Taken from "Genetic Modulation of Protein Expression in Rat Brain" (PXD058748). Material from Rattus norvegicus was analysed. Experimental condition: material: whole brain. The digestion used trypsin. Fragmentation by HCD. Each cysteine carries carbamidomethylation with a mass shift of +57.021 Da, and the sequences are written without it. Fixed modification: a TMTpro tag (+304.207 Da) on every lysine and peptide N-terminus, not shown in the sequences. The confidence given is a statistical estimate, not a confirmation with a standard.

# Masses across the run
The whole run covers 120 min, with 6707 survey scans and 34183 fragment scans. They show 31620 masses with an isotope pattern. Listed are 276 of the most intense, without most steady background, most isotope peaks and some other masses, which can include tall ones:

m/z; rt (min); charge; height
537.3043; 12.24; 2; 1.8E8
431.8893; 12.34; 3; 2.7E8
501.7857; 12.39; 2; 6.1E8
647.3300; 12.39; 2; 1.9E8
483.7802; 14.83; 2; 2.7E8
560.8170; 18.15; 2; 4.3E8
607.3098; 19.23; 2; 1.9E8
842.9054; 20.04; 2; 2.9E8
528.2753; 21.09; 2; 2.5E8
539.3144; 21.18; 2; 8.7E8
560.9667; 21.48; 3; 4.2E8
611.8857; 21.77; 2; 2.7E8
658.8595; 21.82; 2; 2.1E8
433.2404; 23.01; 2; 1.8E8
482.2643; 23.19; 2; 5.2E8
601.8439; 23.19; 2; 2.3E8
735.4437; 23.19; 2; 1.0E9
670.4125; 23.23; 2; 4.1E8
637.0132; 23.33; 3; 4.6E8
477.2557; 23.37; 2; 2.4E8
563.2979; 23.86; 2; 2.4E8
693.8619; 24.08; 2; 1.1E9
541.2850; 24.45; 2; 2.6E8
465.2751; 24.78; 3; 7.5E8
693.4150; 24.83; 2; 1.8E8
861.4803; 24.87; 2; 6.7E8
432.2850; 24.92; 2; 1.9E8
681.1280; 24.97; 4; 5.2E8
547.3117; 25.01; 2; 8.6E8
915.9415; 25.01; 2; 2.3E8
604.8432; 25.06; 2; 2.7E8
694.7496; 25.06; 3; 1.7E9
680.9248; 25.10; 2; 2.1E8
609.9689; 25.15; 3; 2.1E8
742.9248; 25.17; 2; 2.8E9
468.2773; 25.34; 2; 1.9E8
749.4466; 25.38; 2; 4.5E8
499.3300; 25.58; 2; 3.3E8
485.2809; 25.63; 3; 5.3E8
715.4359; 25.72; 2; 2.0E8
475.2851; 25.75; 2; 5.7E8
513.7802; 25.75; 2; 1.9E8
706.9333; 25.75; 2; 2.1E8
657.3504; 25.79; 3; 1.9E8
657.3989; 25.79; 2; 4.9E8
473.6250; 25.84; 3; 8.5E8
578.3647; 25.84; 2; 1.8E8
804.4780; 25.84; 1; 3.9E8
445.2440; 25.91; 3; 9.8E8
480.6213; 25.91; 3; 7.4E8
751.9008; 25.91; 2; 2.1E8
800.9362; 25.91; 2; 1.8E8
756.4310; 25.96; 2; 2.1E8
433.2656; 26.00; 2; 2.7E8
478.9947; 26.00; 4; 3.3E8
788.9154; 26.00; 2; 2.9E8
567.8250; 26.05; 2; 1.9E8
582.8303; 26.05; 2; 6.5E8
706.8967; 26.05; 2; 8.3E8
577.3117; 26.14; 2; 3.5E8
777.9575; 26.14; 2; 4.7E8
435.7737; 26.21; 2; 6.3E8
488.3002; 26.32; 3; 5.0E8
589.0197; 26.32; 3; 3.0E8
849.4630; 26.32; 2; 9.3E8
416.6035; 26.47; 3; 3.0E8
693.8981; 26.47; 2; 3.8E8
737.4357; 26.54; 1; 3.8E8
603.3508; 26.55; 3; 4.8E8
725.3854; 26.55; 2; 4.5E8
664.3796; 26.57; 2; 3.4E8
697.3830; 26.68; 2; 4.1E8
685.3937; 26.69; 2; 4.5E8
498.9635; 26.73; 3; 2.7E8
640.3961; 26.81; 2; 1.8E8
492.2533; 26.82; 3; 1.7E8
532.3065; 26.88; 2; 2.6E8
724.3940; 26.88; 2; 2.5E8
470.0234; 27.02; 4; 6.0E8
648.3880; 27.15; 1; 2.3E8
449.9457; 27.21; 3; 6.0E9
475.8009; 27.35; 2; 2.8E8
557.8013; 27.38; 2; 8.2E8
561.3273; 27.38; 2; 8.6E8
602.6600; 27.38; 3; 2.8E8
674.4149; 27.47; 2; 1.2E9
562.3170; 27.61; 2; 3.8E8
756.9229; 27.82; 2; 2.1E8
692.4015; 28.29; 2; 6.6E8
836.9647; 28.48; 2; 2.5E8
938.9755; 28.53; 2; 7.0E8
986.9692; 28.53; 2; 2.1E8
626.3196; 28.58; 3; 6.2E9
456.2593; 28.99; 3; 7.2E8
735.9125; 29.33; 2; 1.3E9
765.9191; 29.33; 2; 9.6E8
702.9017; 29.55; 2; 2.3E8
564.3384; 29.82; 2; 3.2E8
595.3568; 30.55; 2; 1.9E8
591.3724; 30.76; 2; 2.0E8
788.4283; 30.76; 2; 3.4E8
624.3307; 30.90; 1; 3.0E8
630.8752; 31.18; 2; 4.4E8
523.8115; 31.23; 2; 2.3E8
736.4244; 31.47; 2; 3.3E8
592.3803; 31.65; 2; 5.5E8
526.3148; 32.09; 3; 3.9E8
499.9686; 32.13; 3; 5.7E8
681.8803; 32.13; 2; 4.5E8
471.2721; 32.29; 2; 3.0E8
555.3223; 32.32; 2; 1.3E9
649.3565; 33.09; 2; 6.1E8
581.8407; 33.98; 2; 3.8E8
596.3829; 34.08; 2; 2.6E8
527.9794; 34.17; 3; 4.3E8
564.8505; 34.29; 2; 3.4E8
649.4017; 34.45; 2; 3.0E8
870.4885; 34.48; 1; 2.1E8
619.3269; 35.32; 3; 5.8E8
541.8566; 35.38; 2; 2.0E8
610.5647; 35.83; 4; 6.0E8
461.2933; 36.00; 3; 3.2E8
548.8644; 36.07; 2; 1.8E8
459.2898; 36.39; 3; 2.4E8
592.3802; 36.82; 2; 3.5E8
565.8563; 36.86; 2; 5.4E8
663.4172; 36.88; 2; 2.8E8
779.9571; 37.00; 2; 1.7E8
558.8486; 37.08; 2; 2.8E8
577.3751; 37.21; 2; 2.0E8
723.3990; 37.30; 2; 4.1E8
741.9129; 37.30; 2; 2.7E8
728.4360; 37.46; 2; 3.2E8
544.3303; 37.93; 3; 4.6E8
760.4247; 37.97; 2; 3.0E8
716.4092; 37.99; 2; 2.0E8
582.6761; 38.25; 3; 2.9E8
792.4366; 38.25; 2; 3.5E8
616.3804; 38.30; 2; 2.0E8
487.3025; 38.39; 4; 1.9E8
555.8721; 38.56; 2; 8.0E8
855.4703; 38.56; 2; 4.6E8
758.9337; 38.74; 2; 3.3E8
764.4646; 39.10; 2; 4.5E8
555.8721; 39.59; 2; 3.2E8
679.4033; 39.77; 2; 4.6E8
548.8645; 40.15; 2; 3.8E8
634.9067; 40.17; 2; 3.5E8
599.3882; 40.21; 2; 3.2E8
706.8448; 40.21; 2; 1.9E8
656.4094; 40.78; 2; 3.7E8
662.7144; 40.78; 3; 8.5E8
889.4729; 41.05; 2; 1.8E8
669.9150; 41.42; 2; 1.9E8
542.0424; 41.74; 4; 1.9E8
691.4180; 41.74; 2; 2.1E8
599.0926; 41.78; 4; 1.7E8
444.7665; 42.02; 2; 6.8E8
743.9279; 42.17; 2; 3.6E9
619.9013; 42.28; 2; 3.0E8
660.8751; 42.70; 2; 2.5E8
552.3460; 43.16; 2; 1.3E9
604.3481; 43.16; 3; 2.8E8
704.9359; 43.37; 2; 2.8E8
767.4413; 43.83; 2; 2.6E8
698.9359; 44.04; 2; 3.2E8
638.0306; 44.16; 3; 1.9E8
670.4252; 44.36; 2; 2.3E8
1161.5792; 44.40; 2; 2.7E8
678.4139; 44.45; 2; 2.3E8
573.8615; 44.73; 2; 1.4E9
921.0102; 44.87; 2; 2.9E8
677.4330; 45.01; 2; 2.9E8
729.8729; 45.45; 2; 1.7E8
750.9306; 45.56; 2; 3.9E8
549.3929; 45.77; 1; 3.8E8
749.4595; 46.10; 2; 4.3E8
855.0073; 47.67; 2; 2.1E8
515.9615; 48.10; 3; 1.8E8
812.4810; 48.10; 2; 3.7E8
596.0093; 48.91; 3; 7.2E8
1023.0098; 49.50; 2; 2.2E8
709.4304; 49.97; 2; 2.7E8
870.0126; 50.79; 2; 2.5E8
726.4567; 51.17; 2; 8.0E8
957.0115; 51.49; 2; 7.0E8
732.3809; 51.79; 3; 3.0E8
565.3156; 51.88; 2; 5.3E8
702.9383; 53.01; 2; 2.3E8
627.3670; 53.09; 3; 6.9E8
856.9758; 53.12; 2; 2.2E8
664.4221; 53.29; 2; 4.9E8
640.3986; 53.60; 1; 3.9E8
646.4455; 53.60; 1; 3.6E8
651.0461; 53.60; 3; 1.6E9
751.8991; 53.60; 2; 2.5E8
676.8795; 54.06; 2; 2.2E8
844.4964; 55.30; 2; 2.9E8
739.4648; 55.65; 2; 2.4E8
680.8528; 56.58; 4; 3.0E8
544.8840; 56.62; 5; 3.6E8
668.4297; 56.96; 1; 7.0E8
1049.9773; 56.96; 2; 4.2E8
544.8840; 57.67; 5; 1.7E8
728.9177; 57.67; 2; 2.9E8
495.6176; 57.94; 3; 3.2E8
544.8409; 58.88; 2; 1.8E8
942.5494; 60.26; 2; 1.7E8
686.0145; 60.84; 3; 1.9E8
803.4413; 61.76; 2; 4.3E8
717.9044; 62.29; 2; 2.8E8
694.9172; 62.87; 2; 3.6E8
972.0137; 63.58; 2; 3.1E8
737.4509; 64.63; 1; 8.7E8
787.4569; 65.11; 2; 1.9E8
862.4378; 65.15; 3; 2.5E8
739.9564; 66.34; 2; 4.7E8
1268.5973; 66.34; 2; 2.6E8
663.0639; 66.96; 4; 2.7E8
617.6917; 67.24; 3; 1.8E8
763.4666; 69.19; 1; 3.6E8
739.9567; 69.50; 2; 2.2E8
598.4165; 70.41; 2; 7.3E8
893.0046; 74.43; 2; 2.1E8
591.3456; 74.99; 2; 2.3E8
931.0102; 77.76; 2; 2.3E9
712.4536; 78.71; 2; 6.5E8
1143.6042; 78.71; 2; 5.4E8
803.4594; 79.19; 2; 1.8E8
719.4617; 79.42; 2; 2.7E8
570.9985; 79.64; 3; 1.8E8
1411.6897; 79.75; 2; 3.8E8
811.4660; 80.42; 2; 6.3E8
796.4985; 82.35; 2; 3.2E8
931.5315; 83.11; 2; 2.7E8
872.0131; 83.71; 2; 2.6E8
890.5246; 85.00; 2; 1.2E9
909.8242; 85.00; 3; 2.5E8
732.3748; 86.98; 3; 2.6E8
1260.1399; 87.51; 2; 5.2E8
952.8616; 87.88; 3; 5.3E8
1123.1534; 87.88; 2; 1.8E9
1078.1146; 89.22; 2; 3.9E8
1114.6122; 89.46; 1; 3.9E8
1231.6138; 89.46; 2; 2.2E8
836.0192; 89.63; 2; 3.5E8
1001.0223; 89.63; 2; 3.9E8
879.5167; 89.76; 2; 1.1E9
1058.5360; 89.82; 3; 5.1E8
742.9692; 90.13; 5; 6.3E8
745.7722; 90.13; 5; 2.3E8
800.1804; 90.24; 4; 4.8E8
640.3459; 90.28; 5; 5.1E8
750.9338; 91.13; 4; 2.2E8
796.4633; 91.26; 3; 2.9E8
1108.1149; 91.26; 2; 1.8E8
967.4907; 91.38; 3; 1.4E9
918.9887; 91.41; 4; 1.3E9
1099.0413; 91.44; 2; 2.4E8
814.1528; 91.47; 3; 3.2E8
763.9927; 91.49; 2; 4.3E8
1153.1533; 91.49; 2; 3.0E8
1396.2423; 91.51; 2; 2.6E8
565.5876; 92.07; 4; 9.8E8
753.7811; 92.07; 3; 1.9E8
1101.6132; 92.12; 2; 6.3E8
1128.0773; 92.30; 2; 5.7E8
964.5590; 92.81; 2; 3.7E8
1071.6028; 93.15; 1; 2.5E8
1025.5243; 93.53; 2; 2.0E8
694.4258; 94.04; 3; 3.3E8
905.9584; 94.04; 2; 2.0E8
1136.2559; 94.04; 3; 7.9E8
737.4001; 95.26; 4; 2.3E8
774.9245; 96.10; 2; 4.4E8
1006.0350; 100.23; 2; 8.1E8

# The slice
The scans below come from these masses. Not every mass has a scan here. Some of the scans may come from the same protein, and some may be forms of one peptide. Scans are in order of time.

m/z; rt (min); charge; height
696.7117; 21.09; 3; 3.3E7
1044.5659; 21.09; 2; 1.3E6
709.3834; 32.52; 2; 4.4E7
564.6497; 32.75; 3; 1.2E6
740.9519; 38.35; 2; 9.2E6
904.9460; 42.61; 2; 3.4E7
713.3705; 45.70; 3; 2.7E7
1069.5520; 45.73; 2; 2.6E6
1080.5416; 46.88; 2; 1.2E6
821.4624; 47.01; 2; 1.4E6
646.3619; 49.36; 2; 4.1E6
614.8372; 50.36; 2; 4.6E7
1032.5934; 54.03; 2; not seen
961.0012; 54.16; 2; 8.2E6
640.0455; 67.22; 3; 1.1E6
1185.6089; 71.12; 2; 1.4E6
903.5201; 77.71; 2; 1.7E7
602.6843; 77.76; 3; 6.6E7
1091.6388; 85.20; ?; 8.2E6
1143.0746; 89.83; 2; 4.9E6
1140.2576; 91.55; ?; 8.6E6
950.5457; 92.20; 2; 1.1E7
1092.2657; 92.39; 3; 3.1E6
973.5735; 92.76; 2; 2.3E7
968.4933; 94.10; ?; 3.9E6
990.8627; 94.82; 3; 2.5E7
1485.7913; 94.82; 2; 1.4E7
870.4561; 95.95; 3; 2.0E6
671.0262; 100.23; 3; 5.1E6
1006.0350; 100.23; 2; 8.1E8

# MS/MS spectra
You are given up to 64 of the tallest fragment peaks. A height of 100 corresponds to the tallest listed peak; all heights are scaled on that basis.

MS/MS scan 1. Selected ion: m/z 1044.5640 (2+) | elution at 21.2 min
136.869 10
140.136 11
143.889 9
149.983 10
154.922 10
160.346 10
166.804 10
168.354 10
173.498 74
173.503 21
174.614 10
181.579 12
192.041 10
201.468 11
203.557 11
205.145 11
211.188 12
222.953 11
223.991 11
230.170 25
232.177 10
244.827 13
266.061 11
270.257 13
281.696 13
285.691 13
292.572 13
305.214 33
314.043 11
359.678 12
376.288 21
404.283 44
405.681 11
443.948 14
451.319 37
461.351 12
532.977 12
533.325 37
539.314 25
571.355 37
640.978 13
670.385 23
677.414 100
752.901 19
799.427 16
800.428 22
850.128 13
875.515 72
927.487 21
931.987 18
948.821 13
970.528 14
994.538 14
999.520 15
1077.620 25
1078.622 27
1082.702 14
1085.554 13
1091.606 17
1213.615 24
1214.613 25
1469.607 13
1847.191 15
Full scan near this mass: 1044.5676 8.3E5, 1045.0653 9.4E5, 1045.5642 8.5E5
Peak identities:
y1 +K 451.319
y3 +PE 677.414
y5 +PT 875.515
b1 +V 404.283
b2 +E 533.325
b3 +H 670.385
b4 +E 799.427
b5 +Q 927.487
b7 +AS 1085.554
b8 +Q 1213.615
a1 376.288
tag ion 305.214
b8 isotope 1214.613
Top candidate: VEHEQASQPTPEK 99%
Protein: Dystrobrevin, alpha (Dtna, A0A8I6AQU5)

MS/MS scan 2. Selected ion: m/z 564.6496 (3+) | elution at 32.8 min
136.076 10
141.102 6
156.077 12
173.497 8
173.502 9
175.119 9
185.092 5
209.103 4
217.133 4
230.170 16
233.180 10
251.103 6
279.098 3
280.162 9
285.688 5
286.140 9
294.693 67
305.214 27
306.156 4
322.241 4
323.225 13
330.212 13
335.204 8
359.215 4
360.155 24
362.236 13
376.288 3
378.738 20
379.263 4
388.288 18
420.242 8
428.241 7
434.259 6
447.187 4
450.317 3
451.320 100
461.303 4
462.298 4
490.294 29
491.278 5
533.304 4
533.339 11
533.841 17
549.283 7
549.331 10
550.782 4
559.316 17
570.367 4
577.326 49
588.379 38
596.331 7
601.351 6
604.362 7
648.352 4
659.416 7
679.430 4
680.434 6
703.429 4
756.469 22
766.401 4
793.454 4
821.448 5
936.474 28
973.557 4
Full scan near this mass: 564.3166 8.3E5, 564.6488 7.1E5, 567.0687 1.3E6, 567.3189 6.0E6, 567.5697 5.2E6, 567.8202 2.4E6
Peak identities:
y1 +K 451.320
y2 +H 588.379
y2++ 294.693
y3 +A 659.416
y3++ 330.212
y4 +P 756.469
y4++ 378.738
b1 +G 362.236
b2 +Q 490.294
b3 +S 577.326
b5 +PF 821.448
b6 +D 936.474
y2-H2O 570.367
b3-H2O 559.316
a2 462.298
a3 549.331
a5 793.454
internal SP 185.092
internal AH 209.103
internal PAH 306.156
internal PFD 360.155
internal SPFD 447.187
tag ion 305.214
Top candidate: GQSPFDPAHK 99%
Protein: Semaphorin-4A (Sema4a, A6J676)

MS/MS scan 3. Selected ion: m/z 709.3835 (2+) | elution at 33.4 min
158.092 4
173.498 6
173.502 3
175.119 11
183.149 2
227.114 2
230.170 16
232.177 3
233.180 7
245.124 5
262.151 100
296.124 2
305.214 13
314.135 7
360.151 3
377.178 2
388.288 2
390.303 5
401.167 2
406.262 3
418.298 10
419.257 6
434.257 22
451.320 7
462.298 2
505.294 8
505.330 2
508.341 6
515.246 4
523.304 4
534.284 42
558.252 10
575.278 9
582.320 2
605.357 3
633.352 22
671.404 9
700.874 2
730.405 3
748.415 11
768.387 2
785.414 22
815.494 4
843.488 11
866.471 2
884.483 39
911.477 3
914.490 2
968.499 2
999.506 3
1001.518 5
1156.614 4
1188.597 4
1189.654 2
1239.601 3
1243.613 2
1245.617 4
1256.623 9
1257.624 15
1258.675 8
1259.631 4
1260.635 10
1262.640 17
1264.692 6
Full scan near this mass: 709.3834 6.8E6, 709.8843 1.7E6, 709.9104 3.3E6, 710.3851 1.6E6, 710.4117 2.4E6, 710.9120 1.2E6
Peak identities:
y1 +R 175.119
y2 +S 262.151
y3 +D 377.178
y5 +PT 575.278
y7 +PL 785.414
y8 +V 884.483
y9 +D 999.506
b1 +N 419.257
b2 +D 534.284
b3 +V 633.352
b4 +P 730.405
b5 +L 843.488
b8 +PTD 1156.614
y1-NH3 158.092
y2-NH3 245.124
y3-NH3 360.151
y5-NH3 558.252
y7-NH3 768.387
y8-H2O 866.471
a3 605.357
a5 815.494
precursor-NH3++ 700.874
internal PTD-H2O 296.124
internal PTD 314.135
internal PTDS 401.167
tag ion 305.214
Top candidate: NDVPLPTDSR 99%
Protein: Junctional adhesion molecule C (Jam3, Q68FQ2)

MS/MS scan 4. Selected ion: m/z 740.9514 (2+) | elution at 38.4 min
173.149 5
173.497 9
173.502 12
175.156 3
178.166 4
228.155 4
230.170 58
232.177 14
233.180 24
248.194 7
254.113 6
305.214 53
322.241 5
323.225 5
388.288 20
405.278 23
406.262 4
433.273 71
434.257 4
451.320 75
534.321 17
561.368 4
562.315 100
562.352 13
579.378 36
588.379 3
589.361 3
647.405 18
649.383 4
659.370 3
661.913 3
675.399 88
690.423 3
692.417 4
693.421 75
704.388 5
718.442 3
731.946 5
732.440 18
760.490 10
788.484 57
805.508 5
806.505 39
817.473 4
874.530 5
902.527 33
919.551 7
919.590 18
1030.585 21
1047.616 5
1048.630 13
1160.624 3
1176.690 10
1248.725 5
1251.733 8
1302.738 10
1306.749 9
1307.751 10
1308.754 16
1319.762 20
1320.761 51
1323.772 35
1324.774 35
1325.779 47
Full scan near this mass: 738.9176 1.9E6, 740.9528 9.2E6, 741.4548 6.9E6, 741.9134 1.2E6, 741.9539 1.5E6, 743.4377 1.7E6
Peak identities:
y1 +K 451.320
y2 +Q 579.378
y3 +N 693.421
y4 +L 806.505
y5 +L 919.590
y6 +E 1048.630
b1 +Q 433.273
b2 +E 562.315
b3 +L 675.399
b4 +L 788.484
b5 +N 902.527
b6 +Q 1030.585
y2-H2O 561.368
y2-NH3 562.352
a1 405.278
a2 534.321
a3 647.405
a4 760.490
a5 874.530
precursor-H2O++ 731.946
precursor-NH3++ 732.440
tag ion 305.214
Top candidate: QELLNQK 99%
Protein: Intersectin 2 (Itsn2, A0A8I6A8K6)

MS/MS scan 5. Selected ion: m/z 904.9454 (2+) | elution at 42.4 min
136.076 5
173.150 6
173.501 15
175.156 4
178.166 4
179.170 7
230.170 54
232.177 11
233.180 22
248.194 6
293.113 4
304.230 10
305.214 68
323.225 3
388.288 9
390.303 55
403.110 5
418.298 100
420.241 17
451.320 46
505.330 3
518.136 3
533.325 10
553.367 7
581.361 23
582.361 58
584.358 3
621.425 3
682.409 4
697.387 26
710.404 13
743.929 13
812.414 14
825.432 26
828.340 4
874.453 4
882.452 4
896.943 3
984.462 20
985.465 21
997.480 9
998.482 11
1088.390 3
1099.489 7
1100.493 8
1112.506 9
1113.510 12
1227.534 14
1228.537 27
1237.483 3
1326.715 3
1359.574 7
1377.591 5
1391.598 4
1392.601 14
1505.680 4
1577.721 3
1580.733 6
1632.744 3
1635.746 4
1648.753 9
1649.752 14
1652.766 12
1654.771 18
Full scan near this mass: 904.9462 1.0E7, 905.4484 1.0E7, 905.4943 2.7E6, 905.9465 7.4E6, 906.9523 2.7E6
Peak identities:
y1 +K 451.320
y2 +M 582.361
y3 +D 697.387
y4 +D 812.414
y6 +GD 984.462
y7 +D 1099.489
y8 +E 1228.537
y9 +Y 1391.598
b1 +I 418.298
b2 +Y 581.361
b3 +E 710.404
b4 +D 825.432
b5 +G 882.452
b6 +D 997.480
b7 +D 1112.506
b8 +D 1227.534
a1 390.303
a2 553.367
a3 682.409
internal YE 293.113
internal DGDD 403.110
Imm-Y 136.076
tag ion 305.214
y6 isotope 985.465
y7 isotope 1100.493
Top candidate: IYEDGDDDMK 99%
Protein: Calcyclin-binding protein (Cacybp, Q6AYK6)

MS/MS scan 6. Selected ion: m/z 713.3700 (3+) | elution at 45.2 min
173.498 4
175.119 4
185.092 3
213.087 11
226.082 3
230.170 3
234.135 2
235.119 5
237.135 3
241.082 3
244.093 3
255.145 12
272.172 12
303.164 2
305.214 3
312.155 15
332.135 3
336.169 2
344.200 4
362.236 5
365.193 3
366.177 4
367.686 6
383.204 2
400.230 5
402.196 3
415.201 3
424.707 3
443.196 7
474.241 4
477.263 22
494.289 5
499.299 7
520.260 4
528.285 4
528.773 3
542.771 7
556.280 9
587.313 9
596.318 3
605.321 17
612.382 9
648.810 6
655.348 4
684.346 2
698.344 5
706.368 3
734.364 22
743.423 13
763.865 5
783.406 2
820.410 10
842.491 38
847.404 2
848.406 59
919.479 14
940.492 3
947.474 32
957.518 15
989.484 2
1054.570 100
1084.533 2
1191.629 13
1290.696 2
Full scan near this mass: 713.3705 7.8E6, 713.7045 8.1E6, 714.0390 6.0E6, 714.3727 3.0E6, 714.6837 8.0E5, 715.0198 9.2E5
Peak identities:
y1 +R 175.119
y2 +P 272.172
y3 +Q 400.230
y4 +V 499.299
y5 +L 612.382
y6 +M 743.423
y7 +V 842.491
y8 +D 957.518
y9 +P 1054.570
y10 +H 1191.629
y10++ 596.318
y11 +V 1290.696
b1 +G 362.236
b2 +D 477.263
b3 +Q 605.321
b4 +E 734.364
b5 +N 848.406
b6 +V 947.474
b7 +H 1084.533
b7++ 542.771
b9++ +PD 648.810
b10++ +V 698.344
b11++ +M 763.865
b12++ +L 820.410
y2-NH3 255.145
y3-NH3 383.204
y8-NH3 940.492
b3-H2O 587.313
a4 706.368
a6 919.479
internal PD-CO 185.092
internal PD 213.087
internal HP 235.119
internal VH 237.135
internal DQ 244.093
internal PDV 312.155
internal VML 344.200
internal PDVM 443.196
internal PDVML 556.280
internal PDVMLV 655.348
tag ion 305.214
Top candidate: GDQENVHPDVMLVQPR 99%
Protein: Importin subunit beta-1 (Kpnb1, P52296)

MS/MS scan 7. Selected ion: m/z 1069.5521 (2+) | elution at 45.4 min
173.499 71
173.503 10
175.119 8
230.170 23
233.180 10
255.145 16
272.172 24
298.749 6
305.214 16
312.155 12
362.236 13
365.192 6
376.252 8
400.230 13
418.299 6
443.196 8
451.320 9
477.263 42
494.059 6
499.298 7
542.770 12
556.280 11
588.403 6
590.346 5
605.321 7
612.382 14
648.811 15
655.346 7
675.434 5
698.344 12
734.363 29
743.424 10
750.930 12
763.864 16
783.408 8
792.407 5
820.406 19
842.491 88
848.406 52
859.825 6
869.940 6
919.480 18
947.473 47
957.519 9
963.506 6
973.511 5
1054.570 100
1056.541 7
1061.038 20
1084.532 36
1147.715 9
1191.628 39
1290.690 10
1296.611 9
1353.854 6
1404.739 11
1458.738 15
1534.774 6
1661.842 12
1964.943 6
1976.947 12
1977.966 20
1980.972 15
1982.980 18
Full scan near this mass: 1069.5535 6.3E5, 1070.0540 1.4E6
Same neutral mass as scan 6, in a different charge state and at about the same time. Shared peaks include scan 6's y4, y5, y6, y7, y8, y9, y10 and y11.
Peak identities:
y1 +R 175.119
y2 +P 272.172
y3 +Q 400.230
y4 +V 499.298
y5 +L 612.382
y6 +M 743.424
y7 +V 842.491
y8 +D 957.519
y9 +P 1054.570
y10 +H 1191.628
y11 +V 1290.690
y12 +N 1404.739
y14 +QE 1661.842
b1 +G 362.236
b2 +D 477.263
b3 +Q 605.321
b4 +E 734.363
b5 +N 848.406
b6 +V 947.473
b7 +H 1084.532
b9 +PD 1296.611
b9++ 648.811
b10++ +V 698.344
b11++ +M 763.864
b12++ +L 820.406
b13++ +V 869.940
y2-NH3 255.145
a6 919.480
a7 1056.541
precursor-NH3++ 1061.038
internal PDV 312.155
internal PDVM 443.196
internal PDVML 556.280
internal PDVMLV 655.346
tag ion 305.214
Top candidate: GDQENVHPDVMLVQPR 99%
Protein: Importin subunit beta-1 (Kpnb1, P52296)

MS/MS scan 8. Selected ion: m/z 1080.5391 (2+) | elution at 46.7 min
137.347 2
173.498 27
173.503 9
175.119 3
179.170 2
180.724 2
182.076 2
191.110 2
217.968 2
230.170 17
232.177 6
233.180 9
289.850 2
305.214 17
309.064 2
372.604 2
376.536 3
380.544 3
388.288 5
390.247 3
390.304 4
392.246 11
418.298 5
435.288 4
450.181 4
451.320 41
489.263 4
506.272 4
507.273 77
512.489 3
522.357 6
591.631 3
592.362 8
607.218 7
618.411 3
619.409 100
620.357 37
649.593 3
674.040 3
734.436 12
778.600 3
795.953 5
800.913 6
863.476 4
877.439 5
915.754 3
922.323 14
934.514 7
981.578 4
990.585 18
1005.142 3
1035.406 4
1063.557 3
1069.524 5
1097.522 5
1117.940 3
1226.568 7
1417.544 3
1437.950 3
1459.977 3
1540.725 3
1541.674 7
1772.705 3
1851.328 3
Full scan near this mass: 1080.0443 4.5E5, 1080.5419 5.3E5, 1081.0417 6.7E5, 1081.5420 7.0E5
Peak identities:
y1 +K 451.320
y2 +A 522.357
y3 +P 619.409
y4 +D 734.436
y5 +E 863.476
y6 +A 934.514
y7 +E 1063.557
y11 1540.725
b1 +S 392.246
b2 +D 507.273
b3 +L 620.357
b5 +PC 877.439
b7 +GY 1097.522
b8 +E 1226.568
b11 +AED 1541.674
b2-H2O 489.263
a3 592.362
a7 1069.524
internal PCGYE 607.218
tag ion 305.214
Top candidate: SDLPCGYEAEDPAK 99%
Protein: Kinesin heavy chain isoform 5A (Kif5a, Q6QLM7)

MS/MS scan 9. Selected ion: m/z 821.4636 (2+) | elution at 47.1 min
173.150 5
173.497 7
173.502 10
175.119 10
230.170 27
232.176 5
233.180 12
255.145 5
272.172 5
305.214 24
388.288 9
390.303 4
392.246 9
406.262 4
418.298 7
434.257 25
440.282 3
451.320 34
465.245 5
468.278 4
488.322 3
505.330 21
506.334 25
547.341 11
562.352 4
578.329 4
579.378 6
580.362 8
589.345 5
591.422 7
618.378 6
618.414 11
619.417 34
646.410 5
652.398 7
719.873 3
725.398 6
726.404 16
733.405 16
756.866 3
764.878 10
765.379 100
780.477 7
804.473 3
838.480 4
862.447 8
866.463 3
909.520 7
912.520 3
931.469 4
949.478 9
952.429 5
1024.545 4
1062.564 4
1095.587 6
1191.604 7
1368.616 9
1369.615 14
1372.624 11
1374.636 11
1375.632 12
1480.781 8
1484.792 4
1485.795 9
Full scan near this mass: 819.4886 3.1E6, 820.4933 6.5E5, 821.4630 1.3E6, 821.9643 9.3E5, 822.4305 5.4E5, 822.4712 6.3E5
Peak identities:
y1 +K 451.320
y2 +E 580.362
y4 +SL 780.477
y5 +E 909.520
y6 +D 1024.545
y7 +A 1095.587
b1 +E 434.257
b2 +L 547.341
b3 +A 618.378
b4 +D 733.405
b5 +E 862.447
b6 +S 949.478
b7 +L 1062.564
b8 +E 1191.604
y2-H2O 562.352
b6-H2O 931.469
a1 406.262
tag ion 305.214
Top candidate: ELADESLEK 99%
Protein: Propionate--CoA ligase (Acss2, A0A8I6GJ11)

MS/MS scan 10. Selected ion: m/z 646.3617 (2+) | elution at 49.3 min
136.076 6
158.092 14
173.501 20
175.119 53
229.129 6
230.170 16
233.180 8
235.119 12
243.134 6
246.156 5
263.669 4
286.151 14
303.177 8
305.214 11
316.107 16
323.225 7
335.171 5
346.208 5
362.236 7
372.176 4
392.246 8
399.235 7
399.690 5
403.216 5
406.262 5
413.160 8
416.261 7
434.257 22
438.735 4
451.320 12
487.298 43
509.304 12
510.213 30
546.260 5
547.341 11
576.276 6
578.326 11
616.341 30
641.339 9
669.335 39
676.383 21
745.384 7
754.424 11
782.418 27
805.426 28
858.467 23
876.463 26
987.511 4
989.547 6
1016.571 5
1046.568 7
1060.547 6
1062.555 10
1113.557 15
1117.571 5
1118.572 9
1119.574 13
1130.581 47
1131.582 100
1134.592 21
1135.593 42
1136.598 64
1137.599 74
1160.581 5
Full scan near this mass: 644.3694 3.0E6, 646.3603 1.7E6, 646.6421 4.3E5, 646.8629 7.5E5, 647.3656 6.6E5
Peak identities:
y1 +R 175.119
y2 +A 246.156
y3 +G 303.177
y4 +L 416.261
y5 +A 487.298
y6 +E 616.341
y7 +E 745.384
y8 +L 858.467
b1 +E 434.257
b2 +L 547.341
b3 +E 676.383
b4 +E 805.426
b5 +A 876.463
b6 +L 989.547
b7 +G 1046.568
y1-NH3 158.092
y2-NH3 229.129
y3-NH3 286.151
y4-NH3 399.235
a1 406.262
internal LEE 372.176
tag ion 305.214
Top candidate: ELEEALGAR 99%
Protein: Synemin (Synm, G3V9G5)

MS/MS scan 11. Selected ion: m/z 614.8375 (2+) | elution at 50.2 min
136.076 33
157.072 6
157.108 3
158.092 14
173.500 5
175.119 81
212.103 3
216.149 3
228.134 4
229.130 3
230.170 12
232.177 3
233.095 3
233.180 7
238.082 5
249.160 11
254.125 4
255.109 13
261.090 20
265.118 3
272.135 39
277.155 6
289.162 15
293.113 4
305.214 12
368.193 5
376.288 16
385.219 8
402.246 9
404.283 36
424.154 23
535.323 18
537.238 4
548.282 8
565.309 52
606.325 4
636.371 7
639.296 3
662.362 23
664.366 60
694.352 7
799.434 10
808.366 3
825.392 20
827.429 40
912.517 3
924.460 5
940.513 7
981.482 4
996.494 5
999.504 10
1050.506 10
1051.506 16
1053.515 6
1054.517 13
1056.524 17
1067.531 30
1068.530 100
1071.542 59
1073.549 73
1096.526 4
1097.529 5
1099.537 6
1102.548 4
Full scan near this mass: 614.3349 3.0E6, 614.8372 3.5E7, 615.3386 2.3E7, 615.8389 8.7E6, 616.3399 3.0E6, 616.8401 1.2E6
Peak identities:
y1 +R 175.119
y2 +N 289.162
y3 +I 402.246
y4 +Y 565.309
y5 +E 694.352
y6 +M 825.392
b1 +V 404.283
b2 +M 535.323
b3 +E 664.366
b4 +Y 827.429
b5 +I 940.513
y1-H2O 157.108
y1-NH3 158.092
y2-NH3 272.135
y3-NH3 385.219
y4-NH3 548.282
y6-NH3 808.366
a1 376.288
a3 636.371
a4 799.434
a5 912.517
precursor-NH3++ 606.325
internal IN 228.134
internal ME-CO 233.095
internal YI-CO 249.160
internal ME 261.090
internal EY-CO 265.118
internal YI 277.155
internal EY 293.113
internal MEY 424.154
internal MEYI 537.238
Imm-Y 136.076
tag ion 305.214
Top candidate: VMEYINR 99%
Protein: Clathrin heavy chain 1 (Cltc, P11442)

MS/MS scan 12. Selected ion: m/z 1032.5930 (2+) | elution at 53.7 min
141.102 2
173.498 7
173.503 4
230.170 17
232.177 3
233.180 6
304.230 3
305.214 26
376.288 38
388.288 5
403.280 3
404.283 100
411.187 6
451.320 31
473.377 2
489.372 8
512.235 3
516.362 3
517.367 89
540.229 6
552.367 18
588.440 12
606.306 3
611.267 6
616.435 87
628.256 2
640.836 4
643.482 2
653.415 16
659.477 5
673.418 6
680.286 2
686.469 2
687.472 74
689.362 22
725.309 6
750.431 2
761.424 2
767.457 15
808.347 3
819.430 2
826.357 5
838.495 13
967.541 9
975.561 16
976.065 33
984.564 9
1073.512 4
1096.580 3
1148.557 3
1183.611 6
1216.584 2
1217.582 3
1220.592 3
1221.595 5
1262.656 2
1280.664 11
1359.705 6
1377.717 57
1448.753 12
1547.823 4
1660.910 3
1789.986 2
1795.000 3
Peak identities:
y1 +K 451.320
y2 +T 552.367
y3 +T 653.415
y4 +N 767.457
y5 +A 838.495
y6 +E 967.541
y7 +E 1096.580
y8 +S 1183.611
y9 +P 1280.664
y9++ 640.836
y10 +P 1377.717
y10++ 689.362
y11 +A 1448.753
y12 +V 1547.823
y13 +L 1660.910
b1 +V 404.283
b2 +L 517.367
b3 +V 616.435
b4 +A 687.472
y4-NH3 750.431
y9-H2O 1262.656
y10-H2O 1359.705
a1 376.288
a2 489.372
a3 588.440
a4 659.477
internal PPSE 411.187
internal PPSEE 540.229
internal PPSEEA 611.267
internal PSEEAN 628.256
tag ion 305.214
Top candidate: VLVAPPSEEANTTK 99%
Protein: Excitatory amino acid transporter 2 (Slc1a2, P31596)

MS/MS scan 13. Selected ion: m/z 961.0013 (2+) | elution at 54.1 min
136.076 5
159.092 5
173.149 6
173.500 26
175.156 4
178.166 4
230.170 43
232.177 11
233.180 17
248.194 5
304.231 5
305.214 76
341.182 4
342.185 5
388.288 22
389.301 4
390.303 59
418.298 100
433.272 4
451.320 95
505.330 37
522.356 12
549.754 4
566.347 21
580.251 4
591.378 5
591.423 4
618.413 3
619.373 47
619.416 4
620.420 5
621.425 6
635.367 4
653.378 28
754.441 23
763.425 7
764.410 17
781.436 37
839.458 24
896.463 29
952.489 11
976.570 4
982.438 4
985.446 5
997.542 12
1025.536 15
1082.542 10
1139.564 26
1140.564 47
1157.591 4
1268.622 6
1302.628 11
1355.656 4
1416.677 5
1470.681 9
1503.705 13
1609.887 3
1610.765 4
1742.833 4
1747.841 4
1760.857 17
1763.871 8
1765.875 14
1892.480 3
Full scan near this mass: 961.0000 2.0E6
Peak identities:
y1 +K 451.320
y2 +D 566.347
y3 +S 653.378
y4 +Q 781.436
y5 +D 896.463
y6 +W 1082.542
y7 +G 1139.564
y8 +Y 1302.628
y9 +N 1416.677
y10 +S 1503.705
b1 +I 418.298
b2 +S 505.330
b3 +N 619.373
b5 +YG 839.458
b6 +W 1025.536
b7 +D 1140.564
b8 +Q 1268.622
b9 +S 1355.656
b10 +D 1470.681
y3-H2O 635.367
y4-H2O 763.425
y4-NH3 764.410
a1 390.303
a3 591.378
a6 997.542
precursor-NH3++ 952.489
Imm-Y 136.076
Imm-W 159.092
tag ion 305.214
Top candidate: ISNYGWDQSDK 99%
Protein: Calcyclin-binding protein (Cacybp, Q6AYK6)

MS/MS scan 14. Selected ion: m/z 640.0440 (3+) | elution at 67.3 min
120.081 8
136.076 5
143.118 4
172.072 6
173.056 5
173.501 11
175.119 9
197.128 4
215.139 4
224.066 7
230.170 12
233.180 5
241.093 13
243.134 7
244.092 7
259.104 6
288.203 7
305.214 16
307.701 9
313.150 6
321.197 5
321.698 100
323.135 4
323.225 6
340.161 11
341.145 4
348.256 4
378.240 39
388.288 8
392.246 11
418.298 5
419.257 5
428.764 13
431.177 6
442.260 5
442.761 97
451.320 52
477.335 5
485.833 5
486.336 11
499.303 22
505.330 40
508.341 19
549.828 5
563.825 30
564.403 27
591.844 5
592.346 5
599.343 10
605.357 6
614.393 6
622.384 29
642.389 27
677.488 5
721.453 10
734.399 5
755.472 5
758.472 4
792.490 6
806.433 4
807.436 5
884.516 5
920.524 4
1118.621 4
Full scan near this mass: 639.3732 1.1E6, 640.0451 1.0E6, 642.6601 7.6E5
Peak identities:
y1 +K 451.320
y2 +G 508.341
y3 +N 622.384
y4 +V 721.453
y5 +A 792.490
b1 +S 392.246
b2 +L 505.330
b3 +H 642.389
b3++ 321.698
b4 +L 755.472
b4++ 378.240
b5 +E 884.516
b5++ 442.761
b6++ +L 499.303
b7++ +E 563.825
b8++ +A 599.343
y3-NH3 605.357
a2 477.335
a3 614.393
internal NG 172.072
internal LE-CO 215.139
internal LE 243.134
tag ion 305.214
Top candidate: SLHLELEAVNGK 99%
Protein: Intersectin 2 (Itsn2, A0A8I6A8K6)

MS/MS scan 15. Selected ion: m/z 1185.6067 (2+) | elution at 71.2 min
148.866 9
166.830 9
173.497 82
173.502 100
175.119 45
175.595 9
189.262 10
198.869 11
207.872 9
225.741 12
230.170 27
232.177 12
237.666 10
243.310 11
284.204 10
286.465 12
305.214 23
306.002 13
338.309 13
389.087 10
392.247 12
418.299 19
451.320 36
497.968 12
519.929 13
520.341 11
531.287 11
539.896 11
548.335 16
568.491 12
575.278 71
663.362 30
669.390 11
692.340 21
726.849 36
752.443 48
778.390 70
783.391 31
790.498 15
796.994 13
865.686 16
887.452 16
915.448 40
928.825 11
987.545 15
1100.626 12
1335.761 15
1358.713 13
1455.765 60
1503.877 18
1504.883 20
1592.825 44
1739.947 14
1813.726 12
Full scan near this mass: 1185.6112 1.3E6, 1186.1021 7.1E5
Peak identities:
y1 +R 175.119
y5 575.278
y9 987.545
y10 +L 1100.626
y12 +EE 1358.713
y13 +P 1455.765
y14 +H 1592.825
b1 +S 392.247
b3 +GV 548.335
b4 +D 663.362
b5 +D 778.390
b6 +H 915.448
b10++ 692.340
b11-H2O++ 726.849
b12-H2O++ 783.391
a3 520.341
a6 887.452
tag ion 305.214
Top candidate: SGVDDHPEELSLLVPTSDR 99%
Protein: Dysbindin domain-containing protein 2 (Dbndd2, A0ABK0LCG8)

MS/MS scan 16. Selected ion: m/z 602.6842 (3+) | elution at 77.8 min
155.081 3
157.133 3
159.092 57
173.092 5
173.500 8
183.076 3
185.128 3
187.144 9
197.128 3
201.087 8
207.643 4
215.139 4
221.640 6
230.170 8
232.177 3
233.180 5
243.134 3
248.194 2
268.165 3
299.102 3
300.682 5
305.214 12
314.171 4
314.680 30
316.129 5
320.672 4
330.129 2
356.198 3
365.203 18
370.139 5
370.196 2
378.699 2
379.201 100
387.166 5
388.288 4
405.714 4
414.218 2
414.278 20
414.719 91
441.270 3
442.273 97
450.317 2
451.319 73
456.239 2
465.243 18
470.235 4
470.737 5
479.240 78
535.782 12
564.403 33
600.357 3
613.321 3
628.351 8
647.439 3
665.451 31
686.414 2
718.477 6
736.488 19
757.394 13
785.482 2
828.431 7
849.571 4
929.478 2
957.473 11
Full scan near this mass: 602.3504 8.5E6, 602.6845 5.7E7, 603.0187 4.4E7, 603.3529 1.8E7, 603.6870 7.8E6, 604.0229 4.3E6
Peak identities:
y1 +K 451.319
y2 +L 564.403
y3 +T 665.451
y4 +A 736.488
y5 +L 849.571
b1 +H 442.273
b1++ 221.640
b2 +W 628.351
b2++ 314.680
b3 +E 757.394
b3++ 379.201
b4 +A 828.431
b4++ 414.719
b5 +E 957.473
b5++ 479.240
b6++ +L 535.782
y3-H2O 647.439
y4-H2O 718.477
b3-H2O++ 370.196
b4-H2O++ 405.714
b5-H2O++ 470.235
a1 414.278
a2 600.357
a5 929.478
internal AT-H2O 155.081
internal LA-CO 157.133
internal AT 173.092
internal EA-H2O 183.076
internal LA 185.128
internal TL-CO 187.144
internal TL-H2O 197.128
internal EA 201.087
internal TL 215.139
internal EL 243.134
internal AEL 314.171
internal WE 316.129
internal EAE 330.129
internal WEA 387.166
Imm-W 159.092
tag ion 305.214
Top candidate: HWEAELATLK 99%
Protein: Homer protein homolog 1 (Homer1, Q9Z214)

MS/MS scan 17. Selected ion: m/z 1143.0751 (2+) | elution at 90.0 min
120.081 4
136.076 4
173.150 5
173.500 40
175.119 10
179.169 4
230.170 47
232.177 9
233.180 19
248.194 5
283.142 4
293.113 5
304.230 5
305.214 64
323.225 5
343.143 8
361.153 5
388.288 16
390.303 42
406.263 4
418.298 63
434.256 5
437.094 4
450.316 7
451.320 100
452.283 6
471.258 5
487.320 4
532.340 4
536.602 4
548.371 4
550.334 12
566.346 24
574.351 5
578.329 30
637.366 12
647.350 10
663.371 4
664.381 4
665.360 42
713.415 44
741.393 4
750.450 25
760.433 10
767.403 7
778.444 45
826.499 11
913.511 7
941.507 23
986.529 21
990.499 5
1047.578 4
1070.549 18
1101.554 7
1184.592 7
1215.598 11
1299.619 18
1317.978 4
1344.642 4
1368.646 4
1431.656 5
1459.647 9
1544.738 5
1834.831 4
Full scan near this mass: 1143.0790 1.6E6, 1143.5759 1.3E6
Peak identities:
y1 +K 451.320
y2 +D 566.346
y3 +F 713.415
y4 +I 826.499
y5 +C 986.529
y6 +D 1101.554
y7 +N 1215.598
y8 +E 1344.642
b1 +L 418.298
b2 +C 578.329
b3 +S 665.360
b4 +L 778.444
b5 +Y 941.507
b6 +E 1070.549
b7 +N 1184.592
b8 +D 1299.619
b9 +C 1459.647
b12 +IFD 1834.831
b3-H2O 647.350
b4-H2O 760.433
a1 390.303
a2 550.334
a3 637.366
a4 750.450
a5 913.511
a9 1431.656
internal YE 293.113
internal CSL-H2O 343.143
internal CSL 361.153
Imm-F 120.081
Imm-Y 136.076
tag ion 305.214
Top candidate: LCSLYENDCIFDK 99%
Protein: Serine/threonine-protein phosphatase 2A 55 kDa regulatory subunit B alpha isoform (Ppp2r2a, P36876) (or a close relative)

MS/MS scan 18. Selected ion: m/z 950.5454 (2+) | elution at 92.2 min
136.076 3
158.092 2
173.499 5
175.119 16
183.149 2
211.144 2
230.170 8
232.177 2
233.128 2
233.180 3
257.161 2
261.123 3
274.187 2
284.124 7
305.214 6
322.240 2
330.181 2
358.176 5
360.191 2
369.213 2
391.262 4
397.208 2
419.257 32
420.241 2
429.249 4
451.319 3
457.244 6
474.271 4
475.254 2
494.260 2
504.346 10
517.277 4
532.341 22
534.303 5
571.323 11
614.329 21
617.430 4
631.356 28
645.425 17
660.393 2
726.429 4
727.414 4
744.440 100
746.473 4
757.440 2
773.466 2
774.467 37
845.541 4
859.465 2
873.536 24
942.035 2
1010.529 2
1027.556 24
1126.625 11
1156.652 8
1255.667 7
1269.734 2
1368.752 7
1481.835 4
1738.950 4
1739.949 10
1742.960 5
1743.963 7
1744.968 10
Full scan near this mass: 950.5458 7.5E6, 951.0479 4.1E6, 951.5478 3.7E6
Peak identities:
y1 +R 175.119
y2 +V 274.187
y4 +PY 534.303
y5 +P 631.356
y6 +L 744.440
y7 +D 859.465
y9 +PA 1027.556
y10 +V 1126.625
y11 +E 1255.667
y12 +L 1368.752
y13 +L 1481.835
b1 +N 419.257
b2 +L 532.341
b3 +L 645.425
b4 +E 774.467
b5 +V 873.536
b8 +PAD 1156.652
b9 +L 1269.734
y1-NH3 158.092
y2-NH3 257.161
y4-NH3 517.277
y5-NH3 614.329
y6-NH3 727.414
y8-NH3++ 457.244
y9-NH3 1010.529
b4-NH3 757.440
a1 391.262
a2 504.346
a3 617.430
a4 746.473
a5 845.541
precursor-NH3++ 942.035
internal LP-CO 183.149
internal LP 211.144
internal PY-CO 233.128
internal PY 261.123
internal PAD 284.124
internal PPY 358.176
internal PYV 360.191
internal EVPA 397.208
internal PADLP 494.260
Imm-Y 136.076
tag ion 305.214
Top candidate: NLLEVPADLPPYVR 99%
Protein: Trophoblast glycoprotein (Tpbg, Q5PQV5)

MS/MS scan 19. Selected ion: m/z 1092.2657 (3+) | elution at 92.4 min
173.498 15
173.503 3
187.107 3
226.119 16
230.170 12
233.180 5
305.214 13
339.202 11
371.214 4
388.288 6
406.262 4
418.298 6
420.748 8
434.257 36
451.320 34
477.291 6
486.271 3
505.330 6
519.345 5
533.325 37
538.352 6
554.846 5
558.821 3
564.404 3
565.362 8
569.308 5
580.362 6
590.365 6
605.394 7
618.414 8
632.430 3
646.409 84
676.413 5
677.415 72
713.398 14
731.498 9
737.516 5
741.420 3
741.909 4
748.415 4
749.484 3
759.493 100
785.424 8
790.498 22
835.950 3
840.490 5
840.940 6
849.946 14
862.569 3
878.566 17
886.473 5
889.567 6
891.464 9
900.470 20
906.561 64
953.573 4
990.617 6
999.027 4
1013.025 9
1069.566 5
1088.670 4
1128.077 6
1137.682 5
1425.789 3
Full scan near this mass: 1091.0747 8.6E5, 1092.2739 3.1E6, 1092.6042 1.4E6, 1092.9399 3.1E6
Peak identities:
y1 +K 451.320
y2 +E 580.362
y3 +P 677.415
y4 +L 790.498
y5 +V 889.567
y6 +T 990.617
y7 +F 1137.682
b1 +K 737.516
b4++ +IEE 554.846
b5++ +A 590.365
b7 +MD 1425.789
b7++ 713.398
b8++ +G 741.909
b9++ +S 785.424
b10++ +E 849.946
b11++ +T 900.470
b13++ +PQ 1013.025
b14++ +L 1069.566
b10-H2O++ 840.940
b11-H2O++ 891.464
internal PQL 339.202
internal PQLF 486.271
tag ion 305.214
Top candidate: KIEEAMDGSETPQLFTVLPEK 90%
Protein: Splicing factor 3b, subunit 2 (Predicted), isoform CRA_a (Sf3b2, A6HZ38)

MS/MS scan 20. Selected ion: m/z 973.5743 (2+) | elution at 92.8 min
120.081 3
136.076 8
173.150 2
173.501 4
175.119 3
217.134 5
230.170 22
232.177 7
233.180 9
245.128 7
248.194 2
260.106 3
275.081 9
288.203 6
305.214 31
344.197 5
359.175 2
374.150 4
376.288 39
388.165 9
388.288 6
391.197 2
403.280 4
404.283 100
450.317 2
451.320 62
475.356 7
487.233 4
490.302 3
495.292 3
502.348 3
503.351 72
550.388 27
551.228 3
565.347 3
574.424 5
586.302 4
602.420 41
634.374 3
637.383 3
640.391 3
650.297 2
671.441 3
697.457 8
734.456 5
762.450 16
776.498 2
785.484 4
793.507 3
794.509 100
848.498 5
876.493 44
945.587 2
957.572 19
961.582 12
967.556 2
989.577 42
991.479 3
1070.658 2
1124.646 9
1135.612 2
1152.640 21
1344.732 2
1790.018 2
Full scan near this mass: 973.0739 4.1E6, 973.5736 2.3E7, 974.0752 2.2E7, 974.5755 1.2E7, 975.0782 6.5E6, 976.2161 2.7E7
Peak identities:
y1 +K 451.320
y2 +V 550.388
y3 +F 697.457
y4 +P 794.509
y5 +Y 957.572
y6 +L 1070.658
y8 +CN 1344.732
b1 +V 404.283
b2 +V 503.351
b3 +V 602.420
b4 +C 762.450
b5 +N 876.493
b6 +L 989.577
b7 +Y 1152.640
y4-H2O 776.498
b7-NH3 1135.612
a1 376.288
a2 475.356
a3 574.424
a4 734.456
a5 848.498
a6 961.582
a7 1124.646
internal PF-CO 217.134
internal PF 245.128
internal VC 260.106
internal CN 275.081
internal PFV 344.197
internal VVC 359.175
internal VCN 374.150
internal CNL 388.165
internal NLY 391.197
internal VCNL 487.233
internal CNLY 551.228
Imm-F 120.081
Imm-Y 136.076
tag ion 305.214
Top candidate: VVVCNLYPFVK 99%
Protein: Bifunctional purine biosynthesis protein ATIC (Atic, O35567)

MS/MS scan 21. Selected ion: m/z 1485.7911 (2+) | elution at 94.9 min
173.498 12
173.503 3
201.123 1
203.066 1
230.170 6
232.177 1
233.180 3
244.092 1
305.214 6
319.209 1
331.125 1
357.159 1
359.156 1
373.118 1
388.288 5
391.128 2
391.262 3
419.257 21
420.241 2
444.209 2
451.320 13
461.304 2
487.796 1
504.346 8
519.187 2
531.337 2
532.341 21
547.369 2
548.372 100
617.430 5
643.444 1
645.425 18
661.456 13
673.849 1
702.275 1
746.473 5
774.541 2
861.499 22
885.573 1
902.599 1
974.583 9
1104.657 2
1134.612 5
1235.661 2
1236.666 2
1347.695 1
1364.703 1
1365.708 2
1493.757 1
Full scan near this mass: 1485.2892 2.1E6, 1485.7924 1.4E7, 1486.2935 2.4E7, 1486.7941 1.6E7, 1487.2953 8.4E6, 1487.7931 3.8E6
Peak identities:
y1 +K 451.320
y2 +P 548.372
y3 +L 661.456
y4 +L 774.541
y5 +Q 902.599
y7 +SD 1104.657
b1 +N 419.257
b2 +L 532.341
b3 +I 645.425
b4 +T 746.473
b5 +D 861.499
b6 +I 974.583
b7 +C 1134.612
b8 +T 1235.661
b9 +E 1364.703
y3-H2O 643.444
y5-NH3 885.573
a1 391.262
a2 504.346
a3 617.430
internal LS 201.123
internal SD 203.066
internal DQ 244.092
internal SDQ 331.125
internal TEQ 359.156
internal CTE-H2O 373.118
internal CTE 391.128
internal LSDQ 444.209
internal CTEQ 519.187
tag ion 305.214
b8 isotope 1236.666
b9 isotope 1365.708
Top candidate: NLITDICTEQCTLSDQLLPK 99%
Protein: Nck-associated protein 1 (Nckap1, P55161)

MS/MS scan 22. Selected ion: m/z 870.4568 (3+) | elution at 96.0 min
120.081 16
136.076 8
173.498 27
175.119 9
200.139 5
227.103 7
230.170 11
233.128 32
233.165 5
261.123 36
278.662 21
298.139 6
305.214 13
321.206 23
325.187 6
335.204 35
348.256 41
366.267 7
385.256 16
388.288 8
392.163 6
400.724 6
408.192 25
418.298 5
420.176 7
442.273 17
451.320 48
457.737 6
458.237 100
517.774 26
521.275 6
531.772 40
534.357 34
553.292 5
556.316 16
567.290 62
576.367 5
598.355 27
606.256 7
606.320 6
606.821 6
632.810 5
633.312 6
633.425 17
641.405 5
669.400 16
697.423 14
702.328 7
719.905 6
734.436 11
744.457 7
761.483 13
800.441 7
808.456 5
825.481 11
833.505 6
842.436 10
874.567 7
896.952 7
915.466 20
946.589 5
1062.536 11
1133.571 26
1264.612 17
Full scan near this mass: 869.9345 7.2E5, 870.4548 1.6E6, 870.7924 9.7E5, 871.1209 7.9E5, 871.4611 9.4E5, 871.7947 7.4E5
Peak identities:
y1 +K 451.320
y2 +M[Oxidation] 598.355
y3 +V 697.423
y4 +Q 825.481
b1 +H 442.273
b2 +N 556.316
b2++ 278.662
b3 +I 669.400
b3++ 335.204
b4 +M 800.441
b4++ 400.724
b5 +D 915.466
b5++ 458.237
b6 +F 1062.536
b6++ 531.772
b7 +A 1133.571
b7++ 567.290
b8 +M 1264.612
b8++ 632.810
y2-CH4SO 534.357
y3-CH4SO 633.425
y4-CH4SO 761.483
y4-NH3 808.456
y5-CH4SO 874.567
y12-NH3++ 896.952
a3 641.405
internal PY-CO 233.128
internal PY 261.123
internal MPY 392.163
internal PYF 408.192
internal PYFI 521.275
Imm-F 120.081
Imm-Y 136.076
tag ion 305.214
b8++ isotope 633.312
Top candidate: HNIMDFAMPYFIQVM[Oxidation]K 99%
Protein: Clathrin heavy chain 1 (Cltc, P11442)

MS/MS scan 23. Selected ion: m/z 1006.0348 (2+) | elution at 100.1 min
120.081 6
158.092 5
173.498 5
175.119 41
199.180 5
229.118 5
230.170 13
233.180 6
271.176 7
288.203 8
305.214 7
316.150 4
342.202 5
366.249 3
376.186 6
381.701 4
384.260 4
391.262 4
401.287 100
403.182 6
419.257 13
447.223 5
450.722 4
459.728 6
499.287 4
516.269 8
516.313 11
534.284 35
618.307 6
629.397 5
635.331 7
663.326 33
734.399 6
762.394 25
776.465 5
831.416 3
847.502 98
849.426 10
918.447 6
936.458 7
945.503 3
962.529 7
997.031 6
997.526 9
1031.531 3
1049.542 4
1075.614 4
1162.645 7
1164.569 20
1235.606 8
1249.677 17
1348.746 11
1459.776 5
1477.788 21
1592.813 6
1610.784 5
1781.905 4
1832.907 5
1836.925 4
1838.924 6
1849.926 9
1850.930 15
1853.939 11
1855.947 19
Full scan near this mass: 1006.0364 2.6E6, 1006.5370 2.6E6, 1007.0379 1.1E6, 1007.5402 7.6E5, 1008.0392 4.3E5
Peak identities:
y1 +R 175.119
y2 +I 288.203
y3 +L 401.287
y4 +D 516.313
y5 +L 629.397
y6 +F 776.465
y7 +A 847.502
y8 +D 962.529
y9 +L 1075.614
y10 +S 1162.645
y11 +S 1249.677
y12 +V 1348.746
y13 +E 1477.788
y14 +D 1592.813
b1 +N 419.257
b2 +D 534.284
b3 +E 663.326
b4 +V 762.394
b5 +S 849.426
b6 +S 936.458
b7 +L 1049.542
b8 +D 1164.569
b9 +A 1235.606
b12 +FLD 1610.784
y1-NH3 158.092
y2-NH3 271.176
y3-NH3 384.260
y4-NH3 499.287
y8-NH3 945.503
y13-H2O 1459.776
b2-H2O 516.269
b5-H2O 831.416
b6-H2O 918.447
b7-H2O 1031.531
a1 391.262
a3 635.331
a4 734.399
precursor-H2O++ 997.031
precursor-NH3++ 997.526
internal EV 229.118
internal EVS 316.150
internal LDL 342.202
internal FLD 376.186
internal EVSS 403.182
internal LDAF 447.223
Imm-F 120.081
tag ion 305.214
Top candidate: NDEVSSLDAFLDLIR 99%
Protein: Excitatory amino acid transporter 2 (Slc1a2, P31596)

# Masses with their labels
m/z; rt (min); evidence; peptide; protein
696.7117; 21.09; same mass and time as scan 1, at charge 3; VEHEQASQPTPEK; Dtna
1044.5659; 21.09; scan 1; VEHEQASQPTPEK; Dtna
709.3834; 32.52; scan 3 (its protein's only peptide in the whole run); NDVPLPTDSR; Jam3 (rests on one peptide)
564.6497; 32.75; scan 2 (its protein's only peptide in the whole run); GQSPFDPAHK; Sema4a (rests on one peptide)
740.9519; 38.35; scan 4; QELLNQK; Itsn2
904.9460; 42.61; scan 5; IYEDGDDDMK; Cacybp
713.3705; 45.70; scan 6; GDQENVHPDVMLVQPR; Kpnb1
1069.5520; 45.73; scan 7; GDQENVHPDVMLVQPR; Kpnb1
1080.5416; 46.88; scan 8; SDLPCGYEAEDPAK; Kif5a
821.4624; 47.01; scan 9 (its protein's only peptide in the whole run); ELADESLEK; Acss2 (rests on one peptide)
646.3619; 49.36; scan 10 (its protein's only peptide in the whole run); ELEEALGAR; Synm (rests on one peptide)
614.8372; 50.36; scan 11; VMEYINR; Cltc
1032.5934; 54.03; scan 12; VLVAPPSEEANTTK; Slc1a2
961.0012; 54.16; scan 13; ISNYGWDQSDK; Cacybp
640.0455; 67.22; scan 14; SLHLELEAVNGK; Itsn2
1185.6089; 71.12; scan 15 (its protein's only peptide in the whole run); SGVDDHPEELSLLVPTSDR; Dbndd2 (rests on one peptide)
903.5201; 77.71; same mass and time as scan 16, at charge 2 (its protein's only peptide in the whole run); HWEAELATLK; Homer1 (rests on one peptide)
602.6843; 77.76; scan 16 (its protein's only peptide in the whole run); HWEAELATLK; Homer1 (rests on one peptide)
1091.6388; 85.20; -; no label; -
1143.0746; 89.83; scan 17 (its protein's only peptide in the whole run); LCSLYENDCIFDK; Ppp2r2a (or a close relative) (rests on one peptide)
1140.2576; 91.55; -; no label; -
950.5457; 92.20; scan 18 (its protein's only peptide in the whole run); NLLEVPADLPPYVR; Tpbg (rests on one peptide)
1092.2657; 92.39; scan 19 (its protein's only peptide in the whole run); KIEEAMDGSETPQLFTVLPEK; Sf3b2 (rests on one peptide)
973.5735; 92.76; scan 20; VVVCNLYPFVK; Atic
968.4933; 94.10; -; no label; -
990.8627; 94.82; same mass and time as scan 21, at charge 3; NLITDICTEQCTLSDQLLPK; Nckap1
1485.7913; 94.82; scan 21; NLITDICTEQCTLSDQLLPK; Nckap1
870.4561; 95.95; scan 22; HNIMDFAMPYFIQVM[Oxidation]K; Cltc
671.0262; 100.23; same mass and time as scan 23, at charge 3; NDEVSSLDAFLDLIR; Slc1a2
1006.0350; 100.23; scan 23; NDEVSSLDAFLDLIR; Slc1a2

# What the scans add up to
- Scans 4 and 14: 2 peptides of Intersectin 2 (Itsn2, A0A8I6A8K6). These scans cover residues 502-508 and 524-535 of its 1716 residues.
- Scans 5 and 13: 2 peptides of Calcyclin-binding protein (Cacybp, Q6AYK6). These scans cover residues 76-86 and 199-208 of its 229 residues.
- Scans 11 and 22: 2 peptides of Clathrin heavy chain 1 (Cltc, P11442). These scans cover residues 1040-1046 and 1589-1604 of its 1675 residues.
- Scans 12 and 23: 2 peptides of Excitatory amino acid transporter 2 (Slc1a2, P31596). These scans cover residues 159-173 and 195-208 of its 573 residues.